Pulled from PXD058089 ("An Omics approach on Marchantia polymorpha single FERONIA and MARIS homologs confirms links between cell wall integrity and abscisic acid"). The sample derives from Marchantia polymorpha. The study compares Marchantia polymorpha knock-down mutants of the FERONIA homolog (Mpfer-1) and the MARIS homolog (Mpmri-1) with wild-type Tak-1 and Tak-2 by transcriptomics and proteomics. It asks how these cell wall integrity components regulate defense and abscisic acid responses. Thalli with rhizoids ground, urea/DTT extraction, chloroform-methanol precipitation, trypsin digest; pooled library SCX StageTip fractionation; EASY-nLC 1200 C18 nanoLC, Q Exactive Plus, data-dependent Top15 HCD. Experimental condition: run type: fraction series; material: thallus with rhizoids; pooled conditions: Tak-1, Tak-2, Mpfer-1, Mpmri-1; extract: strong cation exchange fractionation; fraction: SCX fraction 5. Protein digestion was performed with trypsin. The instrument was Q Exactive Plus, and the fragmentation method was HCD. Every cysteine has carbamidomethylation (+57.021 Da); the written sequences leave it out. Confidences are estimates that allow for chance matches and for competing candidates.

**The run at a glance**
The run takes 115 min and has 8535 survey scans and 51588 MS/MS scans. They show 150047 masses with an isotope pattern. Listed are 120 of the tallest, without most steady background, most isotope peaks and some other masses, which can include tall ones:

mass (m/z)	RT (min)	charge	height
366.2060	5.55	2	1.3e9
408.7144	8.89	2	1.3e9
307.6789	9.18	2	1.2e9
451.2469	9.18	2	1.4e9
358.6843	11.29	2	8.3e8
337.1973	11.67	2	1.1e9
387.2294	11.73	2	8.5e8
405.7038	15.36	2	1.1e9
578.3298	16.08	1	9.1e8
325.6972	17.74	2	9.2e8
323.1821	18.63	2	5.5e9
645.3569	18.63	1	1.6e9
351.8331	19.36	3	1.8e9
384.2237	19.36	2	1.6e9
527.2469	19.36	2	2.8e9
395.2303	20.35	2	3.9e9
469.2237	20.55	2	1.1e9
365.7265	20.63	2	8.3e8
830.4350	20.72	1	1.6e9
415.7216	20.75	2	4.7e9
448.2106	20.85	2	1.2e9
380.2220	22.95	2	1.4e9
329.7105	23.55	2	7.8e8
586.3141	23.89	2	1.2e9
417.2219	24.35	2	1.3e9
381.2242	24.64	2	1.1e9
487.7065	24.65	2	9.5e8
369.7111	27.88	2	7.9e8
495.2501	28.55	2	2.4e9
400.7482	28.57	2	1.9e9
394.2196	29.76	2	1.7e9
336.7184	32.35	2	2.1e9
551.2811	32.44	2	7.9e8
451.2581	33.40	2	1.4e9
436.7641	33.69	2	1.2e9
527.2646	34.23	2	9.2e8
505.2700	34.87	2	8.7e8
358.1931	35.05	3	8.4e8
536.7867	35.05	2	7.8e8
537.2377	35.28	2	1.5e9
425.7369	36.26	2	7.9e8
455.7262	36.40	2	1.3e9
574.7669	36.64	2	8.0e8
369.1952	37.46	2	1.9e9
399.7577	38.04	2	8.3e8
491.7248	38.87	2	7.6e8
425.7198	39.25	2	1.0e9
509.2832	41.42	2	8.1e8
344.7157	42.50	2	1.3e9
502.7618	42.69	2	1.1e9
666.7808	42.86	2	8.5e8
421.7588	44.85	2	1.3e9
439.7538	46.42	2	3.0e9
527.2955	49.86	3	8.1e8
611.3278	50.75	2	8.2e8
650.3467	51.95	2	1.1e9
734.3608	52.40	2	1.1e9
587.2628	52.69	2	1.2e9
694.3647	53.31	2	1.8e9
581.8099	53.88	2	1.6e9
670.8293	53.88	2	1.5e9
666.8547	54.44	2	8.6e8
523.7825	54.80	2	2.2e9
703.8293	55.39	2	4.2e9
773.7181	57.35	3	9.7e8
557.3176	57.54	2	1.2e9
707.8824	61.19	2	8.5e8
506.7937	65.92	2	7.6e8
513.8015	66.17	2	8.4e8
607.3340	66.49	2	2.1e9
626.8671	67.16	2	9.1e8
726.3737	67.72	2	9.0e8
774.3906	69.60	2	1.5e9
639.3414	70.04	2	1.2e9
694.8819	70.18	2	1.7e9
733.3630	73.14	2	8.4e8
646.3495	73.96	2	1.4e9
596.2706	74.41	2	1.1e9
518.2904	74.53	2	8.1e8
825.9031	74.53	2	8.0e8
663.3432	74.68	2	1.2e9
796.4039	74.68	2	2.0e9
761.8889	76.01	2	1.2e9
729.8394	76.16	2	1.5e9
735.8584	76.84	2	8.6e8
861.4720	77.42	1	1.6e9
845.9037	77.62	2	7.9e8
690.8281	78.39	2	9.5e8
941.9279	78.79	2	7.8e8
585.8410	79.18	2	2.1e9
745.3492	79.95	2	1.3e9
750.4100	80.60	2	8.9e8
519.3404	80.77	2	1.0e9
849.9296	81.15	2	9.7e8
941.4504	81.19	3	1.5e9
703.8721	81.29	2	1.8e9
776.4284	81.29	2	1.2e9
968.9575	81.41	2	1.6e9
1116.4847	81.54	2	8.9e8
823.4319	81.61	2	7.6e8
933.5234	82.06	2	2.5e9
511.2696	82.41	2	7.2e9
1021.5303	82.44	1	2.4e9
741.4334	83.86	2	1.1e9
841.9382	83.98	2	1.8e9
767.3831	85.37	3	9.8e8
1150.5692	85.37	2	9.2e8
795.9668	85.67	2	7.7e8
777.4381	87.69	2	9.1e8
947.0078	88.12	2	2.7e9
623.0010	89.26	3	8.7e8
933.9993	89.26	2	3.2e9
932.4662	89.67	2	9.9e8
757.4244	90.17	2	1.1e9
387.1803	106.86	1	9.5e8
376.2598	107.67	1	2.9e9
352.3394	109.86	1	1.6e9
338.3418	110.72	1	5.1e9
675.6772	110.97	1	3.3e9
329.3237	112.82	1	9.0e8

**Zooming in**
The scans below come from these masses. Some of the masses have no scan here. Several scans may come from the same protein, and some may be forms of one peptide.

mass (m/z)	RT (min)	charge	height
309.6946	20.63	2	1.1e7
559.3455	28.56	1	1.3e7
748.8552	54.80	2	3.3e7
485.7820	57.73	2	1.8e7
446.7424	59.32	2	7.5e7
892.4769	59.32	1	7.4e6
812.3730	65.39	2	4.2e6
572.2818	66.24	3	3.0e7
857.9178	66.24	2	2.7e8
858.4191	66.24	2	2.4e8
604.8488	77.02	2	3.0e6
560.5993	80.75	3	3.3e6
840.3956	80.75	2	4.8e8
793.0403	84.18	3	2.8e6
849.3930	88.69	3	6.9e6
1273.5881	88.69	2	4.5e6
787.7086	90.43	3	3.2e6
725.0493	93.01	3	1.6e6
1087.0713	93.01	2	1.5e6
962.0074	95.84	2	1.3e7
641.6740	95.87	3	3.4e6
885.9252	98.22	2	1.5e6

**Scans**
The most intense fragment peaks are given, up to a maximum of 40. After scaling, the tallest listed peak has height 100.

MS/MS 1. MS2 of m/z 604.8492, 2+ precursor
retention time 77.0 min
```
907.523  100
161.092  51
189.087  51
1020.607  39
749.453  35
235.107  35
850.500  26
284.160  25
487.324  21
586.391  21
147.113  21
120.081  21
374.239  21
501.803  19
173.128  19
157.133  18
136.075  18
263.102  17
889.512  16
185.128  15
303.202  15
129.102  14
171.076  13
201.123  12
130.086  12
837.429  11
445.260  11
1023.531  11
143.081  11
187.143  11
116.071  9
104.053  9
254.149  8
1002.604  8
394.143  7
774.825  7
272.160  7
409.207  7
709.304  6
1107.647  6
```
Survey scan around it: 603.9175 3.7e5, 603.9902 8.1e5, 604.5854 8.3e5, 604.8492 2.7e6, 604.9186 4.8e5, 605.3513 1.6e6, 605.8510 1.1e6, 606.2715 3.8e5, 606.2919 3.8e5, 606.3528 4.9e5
Peak annotations:
147.11 → y(1)
303.20 → y(3)
374.24 → y(4)
487.32 → y(5)
586.39 → y(6)
749.45 → y(7)
850.50 → y(8)
907.52 → y(9)
1020.61 → y(10)
1107.65 → y(11)
189.09 → b(2)
129.10 → y(1)-H2O
130.09 → y(1)-NH3
889.51 → y(9)-H2O
445.26 → y(9)-H2O 2+
1002.60 → y(10)-H2O
501.80 → y(10)-H2O 2+
171.08 → b(2)-H2O
284.16 → b(3)-H2O
161.09 → a(2)
157.13 → internal LA-CO
173.13 → internal SL-CO
185.13 → internal LA
201.12 → internal SL
254.15 → internal LGT-H2O
272.16 → internal LGT
136.08 → immonium Y
Proposed peptide: TSLGTYVLAGVK
Estimated confidence: near certain, 99%
From: Probable glutamyl endopeptidase, chloroplastic (Mp_5g14730, A0AAF6BIF1)

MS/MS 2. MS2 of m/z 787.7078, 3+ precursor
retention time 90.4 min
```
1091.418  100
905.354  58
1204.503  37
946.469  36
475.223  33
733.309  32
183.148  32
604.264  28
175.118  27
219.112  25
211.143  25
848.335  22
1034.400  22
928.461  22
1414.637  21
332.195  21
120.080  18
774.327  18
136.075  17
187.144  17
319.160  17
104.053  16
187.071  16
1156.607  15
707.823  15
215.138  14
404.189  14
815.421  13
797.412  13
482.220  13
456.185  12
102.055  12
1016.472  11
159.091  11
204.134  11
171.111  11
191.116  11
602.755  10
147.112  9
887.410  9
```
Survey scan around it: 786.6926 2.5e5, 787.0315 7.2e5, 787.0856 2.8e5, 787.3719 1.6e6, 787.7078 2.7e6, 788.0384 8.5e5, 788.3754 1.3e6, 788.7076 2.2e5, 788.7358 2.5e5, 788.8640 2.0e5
Peak annotations:
175.12 → y(1)
404.19 → y(3)
475.22 → y(4)
604.26 → y(5)
733.31 → y(6)
848.34 → y(7)
905.35 → y(8)
1034.40 → y(9)
1091.42 → y(10)
1204.50 → y(11)
602.76 → y(11) 2+
1414.64 → y(13)
707.82 → y(13) 2+
219.11 → b(2)
332.20 → b(3)
815.42 → b(8)
946.47 → b(9)
1156.61 → b(11)
797.41 → b(8)-H2O
928.46 → b(9)-H2O
191.12 → a(2)
171.11 → internal IG
183.15 → internal PI-CO
187.07 → internal GE
211.14 → internal PI
102.06 → immonium E
104.05 → immonium M
120.08 → immonium F
Proposed peptide: FAILDGPTMPIIGEGDEEANDR picked at isotope +1
Estimated confidence: near certain, 99%
From: Probable glutamyl endopeptidase, chloroplastic (Mp_5g14730, A0AAF6BIF1)

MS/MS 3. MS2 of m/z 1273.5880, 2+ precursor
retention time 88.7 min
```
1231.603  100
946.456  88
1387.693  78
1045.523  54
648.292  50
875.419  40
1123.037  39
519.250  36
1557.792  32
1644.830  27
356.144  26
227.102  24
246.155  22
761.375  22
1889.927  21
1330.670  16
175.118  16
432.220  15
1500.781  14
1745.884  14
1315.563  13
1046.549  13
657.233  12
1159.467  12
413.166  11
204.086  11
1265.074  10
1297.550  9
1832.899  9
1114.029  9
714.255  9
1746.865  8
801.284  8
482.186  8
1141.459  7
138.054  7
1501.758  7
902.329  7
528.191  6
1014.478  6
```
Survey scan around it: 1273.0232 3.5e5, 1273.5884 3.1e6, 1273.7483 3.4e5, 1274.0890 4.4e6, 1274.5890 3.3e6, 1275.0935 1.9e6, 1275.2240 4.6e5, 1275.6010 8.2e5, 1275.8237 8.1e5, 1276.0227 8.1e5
Peak annotations:
175.12 → y(1)
246.16 → y(2)
432.22 → y(4)
519.25 → y(5)
648.29 → y(6)
761.38 → y(7)
875.42 → y(8)
946.46 → y(9)
1045.52 → y(10)
1231.60 → y(11)
1330.67 → y(12)
1387.69 → y(13)
1500.78 → y(14)
1557.79 → y(15)
1644.83 → y(16)
1745.88 → y(17)
1832.90 → y(18)
1889.93 → y(19)
1123.04 → y(22) 2+
528.19 → b(5)
657.23 → b(6)
714.26 → b(7)
801.28 → b(8)
902.33 → b(9)
1159.47 → b(12)
1315.56 → b(14)
1114.03 → y(22)-H2O 2+
1141.46 → b(12)-H2O
1297.55 → b(14)-H2O
1265.07 → prec-NH3 2+
227.10 → internal EP
356.14 → internal EPE
413.17 → internal PEEG
Proposed peptide: GDEPEEGSTSGLGVWVANIESGEAR
Estimated confidence: near certain, 99%
From: Probable glutamyl endopeptidase, chloroplastic (Mp_5g14730, A0AAF6BIF1)

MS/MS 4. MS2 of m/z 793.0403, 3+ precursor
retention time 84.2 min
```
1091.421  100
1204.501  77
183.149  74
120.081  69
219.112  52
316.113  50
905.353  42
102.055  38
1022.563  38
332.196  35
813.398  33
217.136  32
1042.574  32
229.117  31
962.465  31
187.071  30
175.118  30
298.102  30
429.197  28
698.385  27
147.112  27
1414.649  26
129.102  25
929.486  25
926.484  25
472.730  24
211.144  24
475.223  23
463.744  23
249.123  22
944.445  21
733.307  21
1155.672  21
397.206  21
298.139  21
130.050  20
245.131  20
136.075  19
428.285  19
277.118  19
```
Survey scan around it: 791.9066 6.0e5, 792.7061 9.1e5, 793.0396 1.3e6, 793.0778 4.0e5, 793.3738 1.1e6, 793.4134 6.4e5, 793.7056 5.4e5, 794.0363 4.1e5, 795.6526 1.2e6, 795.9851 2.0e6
Peak annotations:
175.12 → y(1)
475.22 → y(4)
733.31 → y(6)
905.35 → y(8)
1091.42 → y(10)
1204.50 → y(11)
1414.65 → y(13)
219.11 → b(2)
332.20 → b(3)
962.47 → b(9)
944.45 → b(9)-H2O
102.06 → immonium E
120.08 → immonium F
Proposed peptide: FAILDGPTM[Oxidation]PIIGEGDEEANDR picked at isotope +1
Estimated confidence: very likely, 85%
Other possibilities: another sequence or form (long shot, 15%)
From: Probable glutamyl endopeptidase, chloroplastic (Mp_5g14730, A0AAF6BIF1)

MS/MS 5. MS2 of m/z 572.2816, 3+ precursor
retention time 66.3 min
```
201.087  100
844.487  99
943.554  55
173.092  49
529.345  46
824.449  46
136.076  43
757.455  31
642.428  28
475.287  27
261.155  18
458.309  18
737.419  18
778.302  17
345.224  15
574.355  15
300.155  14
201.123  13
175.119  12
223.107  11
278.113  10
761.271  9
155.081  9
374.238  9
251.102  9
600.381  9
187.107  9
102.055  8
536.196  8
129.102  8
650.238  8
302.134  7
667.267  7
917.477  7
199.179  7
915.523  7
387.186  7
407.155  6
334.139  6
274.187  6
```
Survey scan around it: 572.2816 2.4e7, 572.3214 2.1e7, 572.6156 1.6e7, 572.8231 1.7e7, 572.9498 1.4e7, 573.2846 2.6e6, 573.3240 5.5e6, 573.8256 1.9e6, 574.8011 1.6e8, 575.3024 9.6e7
Peak annotations:
261.16 → y(2)
374.24 → y(3)
475.29 → y(4)
574.36 → y(5)
737.42 → y(6)
824.45 → y(7)
278.11 → b(2)
407.16 → b(3)
536.20 → b(4)
650.24 → b(5)
778.30 → b(6)
129.10 → y(1)-H2O
761.27 → b(6)-NH3
102.06 → immonium E
136.08 → immonium Y
Proposed peptide: YNEENQISYVTLNK
Estimated confidence: near certain, 99%
From: Uncharacterized protein (Mp_7g04100, A0AAF6BVZ3)
Probable second peptide in the scan: AEVSDIAIAVR [z=2] - y(1) 175.12, b(2) 201.09, y(2) 274.19, b(3) 300.16, y(3) 345.22, b(4) 387.19, y(4) 458.31, y(5) 529.35, y(6) 642.43, y(7) 757.46, y(8) 844.49, y(9) 943.55

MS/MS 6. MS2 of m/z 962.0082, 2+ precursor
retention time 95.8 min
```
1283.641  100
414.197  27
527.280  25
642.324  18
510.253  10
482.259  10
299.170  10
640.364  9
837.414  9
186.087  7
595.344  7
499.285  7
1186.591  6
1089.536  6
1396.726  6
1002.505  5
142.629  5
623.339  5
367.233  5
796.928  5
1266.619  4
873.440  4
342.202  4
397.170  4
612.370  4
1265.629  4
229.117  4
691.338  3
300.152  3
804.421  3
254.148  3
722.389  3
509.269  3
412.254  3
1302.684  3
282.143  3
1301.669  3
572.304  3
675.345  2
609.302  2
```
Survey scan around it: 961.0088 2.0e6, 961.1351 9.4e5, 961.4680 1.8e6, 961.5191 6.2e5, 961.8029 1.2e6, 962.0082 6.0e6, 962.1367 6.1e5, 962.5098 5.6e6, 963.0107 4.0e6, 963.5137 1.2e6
Peak annotations:
675.35 → y(5)
1002.51 → y(8)
1089.54 → y(9)
1186.59 → y(10)
1283.64 → y(11)
642.32 → y(11) 2+
1396.73 → y(12)
186.09 → b(2)
299.17 → b(3)
414.20 → b(4)
527.28 → b(5)
640.36 → b(6)
1265.63 → y(11)-H2O
1266.62 → y(11)-NH3
282.14 → b(3)-NH3
397.17 → b(4)-NH3
509.27 → b(5)-H2O
510.25 → b(5)-NH3
623.34 → b(6)-NH3
499.29 → a(5)
612.37 → a(6)
229.12 → internal LD
300.15 → internal ALD
342.20 → internal LDL
609.30 → internal PPSPMV
Proposed peptide: NALDLLPPSPMVLDNWK
Estimated confidence: near certain, 99%
From: Uncharacterized protein (Mp_7g04100, A0AAF6BVZ3)

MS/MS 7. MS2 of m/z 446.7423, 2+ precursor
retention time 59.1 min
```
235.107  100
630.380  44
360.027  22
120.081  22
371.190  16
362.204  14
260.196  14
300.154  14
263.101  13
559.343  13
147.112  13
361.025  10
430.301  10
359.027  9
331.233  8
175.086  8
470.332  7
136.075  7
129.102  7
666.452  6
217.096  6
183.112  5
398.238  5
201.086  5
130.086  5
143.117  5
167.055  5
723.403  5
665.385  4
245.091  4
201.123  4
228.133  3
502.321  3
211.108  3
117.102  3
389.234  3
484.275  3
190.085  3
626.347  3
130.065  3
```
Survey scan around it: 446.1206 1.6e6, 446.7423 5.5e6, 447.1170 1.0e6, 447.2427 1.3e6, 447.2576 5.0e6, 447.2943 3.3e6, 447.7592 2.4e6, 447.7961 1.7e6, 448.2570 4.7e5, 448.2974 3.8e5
Peak annotations:
147.11 → y(1)
260.20 → y(2)
331.23 → y(3)
430.30 → y(4)
559.34 → y(5)
630.38 → y(6)
263.10 → b(2)
129.10 → y(1)-H2O
130.09 → y(1)-NH3
245.09 → b(2)-H2O
235.11 → a(2)
201.09 → internal AE
300.15 → internal AEV
371.19 → internal AEVA
120.08 → immonium F
Proposed peptide: DFAEVAIK
Estimated confidence: near certain, 99%
From: Uncharacterized protein (Mp_7g04100, A0AAF6BVZ3)

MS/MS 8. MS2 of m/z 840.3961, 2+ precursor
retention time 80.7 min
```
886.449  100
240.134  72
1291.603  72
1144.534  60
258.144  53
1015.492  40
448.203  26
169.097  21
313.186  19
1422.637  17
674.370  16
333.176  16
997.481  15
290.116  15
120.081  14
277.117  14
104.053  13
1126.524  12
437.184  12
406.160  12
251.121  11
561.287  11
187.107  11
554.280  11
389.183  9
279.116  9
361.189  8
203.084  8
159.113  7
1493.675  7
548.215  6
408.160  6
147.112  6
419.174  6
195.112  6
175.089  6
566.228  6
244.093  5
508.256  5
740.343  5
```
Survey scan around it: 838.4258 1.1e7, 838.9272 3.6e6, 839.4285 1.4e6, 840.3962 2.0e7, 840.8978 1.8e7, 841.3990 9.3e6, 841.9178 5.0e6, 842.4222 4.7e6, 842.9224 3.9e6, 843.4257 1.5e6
Peak annotations:
147.11 → y(1)
333.18 → y(3)
448.20 → y(4)
561.29 → y(5)
674.37 → y(6)
886.45 → y(8)
1015.49 → y(9)
1144.53 → y(10)
1291.60 → y(11)
1422.64 → y(12)
1493.68 → y(13)
187.11 → b(2)
258.14 → b(3)
389.18 → b(4)
997.48 → y(9)-H2O
1126.52 → y(10)-H2O
169.10 → b(2)-H2O
240.13 → b(3)-H2O
159.11 → a(2)
361.19 → a(4)
175.09 → internal AM-CO
203.08 → internal AM
251.12 → internal MF-CO
277.12 → internal FE
279.12 → internal MF
290.12 → internal SAM
406.16 → internal FEE
408.16 → internal MFE
437.18 → internal SAMF
554.28 → internal PDLID
104.05 → immonium M
120.08 → immonium F
Proposed peptide: VSAMFEEPDLIDGEK
Estimated confidence: near certain, 99%
From: Uncharacterized protein (Mp_7g04100, A0AAF6BVZ3)

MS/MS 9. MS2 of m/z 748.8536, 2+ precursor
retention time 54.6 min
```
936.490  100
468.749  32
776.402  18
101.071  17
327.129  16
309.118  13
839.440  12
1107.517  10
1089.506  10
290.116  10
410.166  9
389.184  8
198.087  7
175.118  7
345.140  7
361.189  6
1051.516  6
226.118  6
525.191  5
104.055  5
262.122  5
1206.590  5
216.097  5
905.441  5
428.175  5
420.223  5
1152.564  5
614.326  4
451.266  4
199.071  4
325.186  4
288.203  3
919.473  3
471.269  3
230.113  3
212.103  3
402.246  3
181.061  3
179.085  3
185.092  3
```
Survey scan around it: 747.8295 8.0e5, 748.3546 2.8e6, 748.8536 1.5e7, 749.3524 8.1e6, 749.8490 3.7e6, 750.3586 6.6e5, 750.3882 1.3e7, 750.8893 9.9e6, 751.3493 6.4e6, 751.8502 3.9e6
Peak annotations:
175.12 → y(1)
288.20 → y(2)
451.27 → y(3)
614.33 → y(4)
839.44 → y(6)
420.22 → y(6) 2+
936.49 → y(7)
468.75 → y(7) 2+
1051.52 → y(8)
1152.56 → y(9)
345.14 → b(3)
919.47 → y(7)-NH3
199.07 → b(2)-H2O
327.13 → b(3)-H2O
428.18 → b(4)-H2O
198.09 → internal SQ-H2O
212.10 → internal QT-H2O
216.10 → internal SQ
226.12 → internal PQ
230.11 → internal QT
389.18 → internal PQY
101.07 → immonium Q
Proposed peptide: ESQTDPPQYYLR
Estimated confidence: near certain, 99%
From: Probable glutamyl endopeptidase, chloroplastic (Mp_5g14730, A0AAF6BIF1)

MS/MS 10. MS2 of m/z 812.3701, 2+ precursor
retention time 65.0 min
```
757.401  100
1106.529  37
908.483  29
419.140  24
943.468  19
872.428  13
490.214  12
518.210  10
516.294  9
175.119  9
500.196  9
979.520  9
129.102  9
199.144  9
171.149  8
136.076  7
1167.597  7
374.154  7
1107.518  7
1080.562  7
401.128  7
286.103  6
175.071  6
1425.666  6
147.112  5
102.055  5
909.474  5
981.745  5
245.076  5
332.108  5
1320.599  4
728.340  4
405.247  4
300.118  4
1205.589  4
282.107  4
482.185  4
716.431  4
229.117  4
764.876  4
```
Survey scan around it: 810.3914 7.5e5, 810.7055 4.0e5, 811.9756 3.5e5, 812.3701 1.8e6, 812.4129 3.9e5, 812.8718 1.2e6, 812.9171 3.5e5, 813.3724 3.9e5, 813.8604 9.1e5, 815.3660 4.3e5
Peak annotations:
175.12 → y(1)
516.29 → y(4)
757.40 → y(7)
872.43 → y(8)
943.47 → y(9)
1106.53 → y(10)
1205.59 → y(11)
175.07 → b(2)
419.14 → b(4)
518.21 → b(5)
286.10 → b(3)-H2O
401.13 → b(4)-H2O
500.20 → b(5)-H2O
490.21 → a(5)
245.08 → internal ED
332.11 → internal SED
102.06 → immonium E
136.08 → immonium Y
Proposed peptide: SSEDVYADPGSPMLR
Estimated confidence: near certain, 99%
From: Probable glutamyl endopeptidase, chloroplastic (Mp_5g14730, A0AAF6BIF1)

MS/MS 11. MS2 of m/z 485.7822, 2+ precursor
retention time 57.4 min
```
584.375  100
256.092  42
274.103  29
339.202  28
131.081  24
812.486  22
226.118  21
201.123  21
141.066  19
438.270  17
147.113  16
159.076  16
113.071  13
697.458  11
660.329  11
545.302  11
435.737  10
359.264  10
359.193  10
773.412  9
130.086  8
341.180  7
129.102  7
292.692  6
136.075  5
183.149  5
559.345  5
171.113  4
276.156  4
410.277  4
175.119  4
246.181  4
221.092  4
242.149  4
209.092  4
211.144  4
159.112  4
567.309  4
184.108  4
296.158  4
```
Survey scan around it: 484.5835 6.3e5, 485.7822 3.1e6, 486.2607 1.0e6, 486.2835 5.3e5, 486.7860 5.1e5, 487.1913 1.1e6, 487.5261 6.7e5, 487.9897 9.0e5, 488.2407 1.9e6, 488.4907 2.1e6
Peak annotations:
147.11 → y(1)
246.18 → y(2)
359.26 → y(3)
584.38 → y(5)
292.69 → y(5) 2+
697.46 → y(6)
812.49 → y(7)
159.08 → b(2)
274.10 → b(3)
129.10 → y(1)-H2O
130.09 → y(1)-NH3
141.07 → b(2)-H2O
256.09 → b(3)-H2O
131.08 → a(2)
183.15 → internal IP-CO
211.14 → internal IP
226.12 → internal PQ
242.15 → internal QL
339.20 → internal IPQ
438.27 → internal PQLV
Proposed peptide: GTDIPQLVK
Estimated confidence: near certain, 99%
From: Uncharacterized protein (Mp_7g04100, A0AAF6BVZ3)

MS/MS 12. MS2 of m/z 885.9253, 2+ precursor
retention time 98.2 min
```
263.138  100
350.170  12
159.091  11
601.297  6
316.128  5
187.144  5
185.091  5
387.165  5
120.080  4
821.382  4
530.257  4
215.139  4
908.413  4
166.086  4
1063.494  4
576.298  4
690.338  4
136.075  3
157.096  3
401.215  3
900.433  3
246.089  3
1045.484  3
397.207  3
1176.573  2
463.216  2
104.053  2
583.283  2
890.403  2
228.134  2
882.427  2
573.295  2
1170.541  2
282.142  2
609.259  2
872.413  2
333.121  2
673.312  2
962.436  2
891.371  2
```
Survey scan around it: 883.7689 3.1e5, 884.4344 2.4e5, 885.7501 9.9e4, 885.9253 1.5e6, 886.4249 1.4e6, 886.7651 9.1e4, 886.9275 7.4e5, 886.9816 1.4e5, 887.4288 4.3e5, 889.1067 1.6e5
Peak annotations:
166.09 → y(1)
263.14 → y(2)
350.17 → y(3)
1170.54 → y(10)
215.14 → b(2)
401.22 → b(3)
530.26 → b(4)
601.30 → b(5)
900.43 → b(8)
1063.49 → b(9)
1176.57 → b(10)
690.34 → y(6)-H2O
583.28 → b(5)-H2O
882.43 → b(8)-H2O
1045.48 → b(9)-H2O
187.14 → a(2)
573.30 → a(5)
157.10 → internal SP-CO
185.09 → internal SP
228.13 → internal IN
246.09 → internal NM
316.13 → internal WE
333.12 → internal NMS
387.17 → internal WEA
463.22 → internal PTTY
576.30 → internal PTTYI
104.05 → immonium M
120.08 → immonium F
136.08 → immonium Y
159.09 → immonium W
Proposed peptide: TLWEAPTTYINMSPF
Estimated confidence: near certain, 99%
From: Probable glutamyl endopeptidase, chloroplastic (Mp_5g14730, A0AAF6BIF1)

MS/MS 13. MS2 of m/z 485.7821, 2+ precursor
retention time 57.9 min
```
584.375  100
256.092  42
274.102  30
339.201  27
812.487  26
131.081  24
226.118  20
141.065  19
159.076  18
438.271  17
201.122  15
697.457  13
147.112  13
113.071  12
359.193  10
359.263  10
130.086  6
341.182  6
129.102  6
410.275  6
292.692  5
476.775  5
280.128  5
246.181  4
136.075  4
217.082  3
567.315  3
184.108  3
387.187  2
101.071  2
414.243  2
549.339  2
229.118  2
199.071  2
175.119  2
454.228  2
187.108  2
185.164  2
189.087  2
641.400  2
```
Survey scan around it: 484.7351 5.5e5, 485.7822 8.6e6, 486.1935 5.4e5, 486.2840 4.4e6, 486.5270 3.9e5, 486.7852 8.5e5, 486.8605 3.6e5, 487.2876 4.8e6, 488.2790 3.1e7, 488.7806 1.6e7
The same precursor as scan 11. Recurring here: that scan's b(3), y(1), y(2), y(3), y(5), y(5) 2+, y(6) and y(7).
Peak annotations:
147.11 → y(1)
246.18 → y(2)
359.26 → y(3)
584.38 → y(5)
292.69 → y(5) 2+
697.46 → y(6)
812.49 → y(7)
159.08 → b(2)
274.10 → b(3)
387.19 → b(4)
129.10 → y(1)-H2O
130.09 → y(1)-NH3
141.07 → b(2)-H2O
256.09 → b(3)-H2O
131.08 → a(2)
359.19 → a(4)
476.78 → prec-H2O 2+
189.09 → internal TD-CO
199.07 → internal TD-H2O
201.12 → internal DI-CO
217.08 → internal TD
226.12 → internal PQ
229.12 → internal DI
339.20 → internal IPQ
438.27 → internal PQLV
454.23 → internal DIPQ
101.07 → immonium Q
Proposed peptide: GTDIPQLVK
Estimated confidence: near certain, 99%
From: Uncharacterized protein (Mp_7g04100, A0AAF6BVZ3)

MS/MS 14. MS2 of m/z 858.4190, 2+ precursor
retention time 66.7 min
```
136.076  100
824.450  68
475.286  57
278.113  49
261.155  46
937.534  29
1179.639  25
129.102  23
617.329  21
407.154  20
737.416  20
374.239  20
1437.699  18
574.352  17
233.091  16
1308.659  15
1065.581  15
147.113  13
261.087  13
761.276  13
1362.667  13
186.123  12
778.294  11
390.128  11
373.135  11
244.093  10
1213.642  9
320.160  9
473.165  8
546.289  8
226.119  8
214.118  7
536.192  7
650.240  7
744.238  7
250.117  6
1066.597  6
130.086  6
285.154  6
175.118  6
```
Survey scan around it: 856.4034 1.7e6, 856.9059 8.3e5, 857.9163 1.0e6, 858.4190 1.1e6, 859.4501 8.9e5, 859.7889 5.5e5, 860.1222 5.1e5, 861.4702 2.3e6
Peak annotations:
147.11 → y(1)
261.16 → y(2)
374.24 → y(3)
475.29 → y(4)
574.35 → y(5)
737.42 → y(6)
824.45 → y(7)
937.53 → y(8)
1065.58 → y(9)
1179.64 → y(10)
1308.66 → y(11)
1437.70 → y(12)
278.11 → b(2)
407.15 → b(3)
536.19 → b(4)
650.24 → b(5)
778.29 → b(6)
129.10 → y(1)-H2O
130.09 → y(1)-NH3
261.09 → b(2)-NH3
390.13 → b(3)-NH3
761.28 → b(6)-NH3
250.12 → a(2)
244.09 → internal NE
373.14 → internal NEE
136.08 → immonium Y
Proposed peptide: YNEENQISYVTLNK picked at isotope +1
Estimated confidence: near certain, 99%
From: Uncharacterized protein (Mp_7g04100, A0AAF6BVZ3)

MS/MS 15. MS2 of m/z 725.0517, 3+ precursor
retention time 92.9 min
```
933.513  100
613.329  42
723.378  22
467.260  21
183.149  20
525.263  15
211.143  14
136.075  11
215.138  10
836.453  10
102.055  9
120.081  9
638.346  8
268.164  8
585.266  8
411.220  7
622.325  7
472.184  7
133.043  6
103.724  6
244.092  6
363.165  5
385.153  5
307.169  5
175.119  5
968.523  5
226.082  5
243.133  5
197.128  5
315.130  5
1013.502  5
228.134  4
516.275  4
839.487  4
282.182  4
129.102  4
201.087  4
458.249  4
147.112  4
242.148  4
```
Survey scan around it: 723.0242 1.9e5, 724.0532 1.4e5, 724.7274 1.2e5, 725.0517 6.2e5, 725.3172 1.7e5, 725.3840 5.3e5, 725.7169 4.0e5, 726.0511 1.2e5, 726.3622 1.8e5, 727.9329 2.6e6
Peak annotations:
175.12 → y(1)
622.33 → y(5)
723.38 → y(6)
836.45 → y(7)
933.51 → y(8)
467.26 → y(8) 2+
243.13 → b(2)
1013.50 → b(9)
458.25 → y(8)-H2O 2+
385.15 → b(3)-H2O
472.18 → b(4)-H2O
585.27 → b(5)-H2O
102.06 → a(1)
215.14 → a(2)
183.15 → internal LP-CO
201.09 → internal AE
211.14 → internal LP
226.08 → internal EN-H2O
228.13 → internal NI
244.09 → internal EN
282.18 → internal PLA
315.13 → internal AEN
363.17 → internal TFN
411.22 → internal PLAE
525.26 → internal PLAEN
638.35 → internal PLAENI
120.08 → immonium F
133.04 → immonium C(cam)
Proposed peptide: EICSLPLAENIPITFNSVR
Estimated confidence: very likely, 90%
From: Probable glutamyl endopeptidase, chloroplastic (Mp_5g14730, A0AAF6BIF1)

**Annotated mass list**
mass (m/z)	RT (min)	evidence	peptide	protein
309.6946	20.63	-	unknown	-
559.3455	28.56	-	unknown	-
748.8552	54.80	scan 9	ESQTDPPQYYLR	Probable glutamyl endopeptidase, chloroplastic (A0AAF6BIF1)
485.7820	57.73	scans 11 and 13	GTDIPQLVK	Uncharacterized protein (A0AAF6BVZ3)
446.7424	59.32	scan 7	DFAEVAIK	Uncharacterized protein (A0AAF6BVZ3)
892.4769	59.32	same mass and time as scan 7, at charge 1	DFAEVAIK	Uncharacterized protein (A0AAF6BVZ3)
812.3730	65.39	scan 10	SSEDVYADPGSPMLR	Probable glutamyl endopeptidase, chloroplastic (A0AAF6BIF1)
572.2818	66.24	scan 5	YNEENQISYVTLNK	Uncharacterized protein (A0AAF6BVZ3)
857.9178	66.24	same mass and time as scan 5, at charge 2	YNEENQISYVTLNK	Uncharacterized protein (A0AAF6BVZ3)
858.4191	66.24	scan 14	YNEENQISYVTLNK picked at isotope +1	Uncharacterized protein (A0AAF6BVZ3)
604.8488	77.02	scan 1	TSLGTYVLAGVK	Probable glutamyl endopeptidase, chloroplastic (A0AAF6BIF1)
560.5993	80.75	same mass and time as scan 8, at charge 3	VSAMFEEPDLIDGEK	Uncharacterized protein (A0AAF6BVZ3)
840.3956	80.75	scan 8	VSAMFEEPDLIDGEK	Uncharacterized protein (A0AAF6BVZ3)
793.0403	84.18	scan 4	FAILDGPTM[Oxidation]PIIGEGDEEANDR picked at isotope +1	Probable glutamyl endopeptidase, chloroplastic (A0AAF6BIF1)
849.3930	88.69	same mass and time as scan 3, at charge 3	GDEPEEGSTSGLGVWVANIESGEAR	Probable glutamyl endopeptidase, chloroplastic (A0AAF6BIF1)
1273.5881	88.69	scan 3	GDEPEEGSTSGLGVWVANIESGEAR	Probable glutamyl endopeptidase, chloroplastic (A0AAF6BIF1)
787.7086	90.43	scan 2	FAILDGPTMPIIGEGDEEANDR picked at isotope +1	Probable glutamyl endopeptidase, chloroplastic (A0AAF6BIF1)
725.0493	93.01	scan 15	EICSLPLAENIPITFNSVR	Probable glutamyl endopeptidase, chloroplastic (A0AAF6BIF1)
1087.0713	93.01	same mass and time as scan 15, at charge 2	EICSLPLAENIPITFNSVR	Probable glutamyl endopeptidase, chloroplastic (A0AAF6BIF1)
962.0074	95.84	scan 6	NALDLLPPSPMVLDNWK	Uncharacterized protein (A0AAF6BVZ3)
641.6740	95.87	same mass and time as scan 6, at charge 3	NALDLLPPSPMVLDNWK	Uncharacterized protein (A0AAF6BVZ3)
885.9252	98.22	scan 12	TLWEAPTTYINMSPF	Probable glutamyl endopeptidase, chloroplastic (A0AAF6BIF1)

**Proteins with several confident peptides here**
- Scans 1, 2, 3, 4, 9, 10, 12 and 15: 7 peptides of Probable glutamyl endopeptidase, chloroplastic (Mp_5g14730, A0AAF6BIF1). These scans cover residues 227-251, 399-417, 521-535, 537-548, 621-632, 731-752 and 827-841 of its 972 residues.
- Scans 5, 6, 7, 8, 11, 13 and 14: 5 peptides of Uncharacterized protein (Mp_7g04100, A0AAF6BVZ3). These scans cover residues 265-281, 291-298, 318-331, 368-376 and 401-415 of its 423 residues.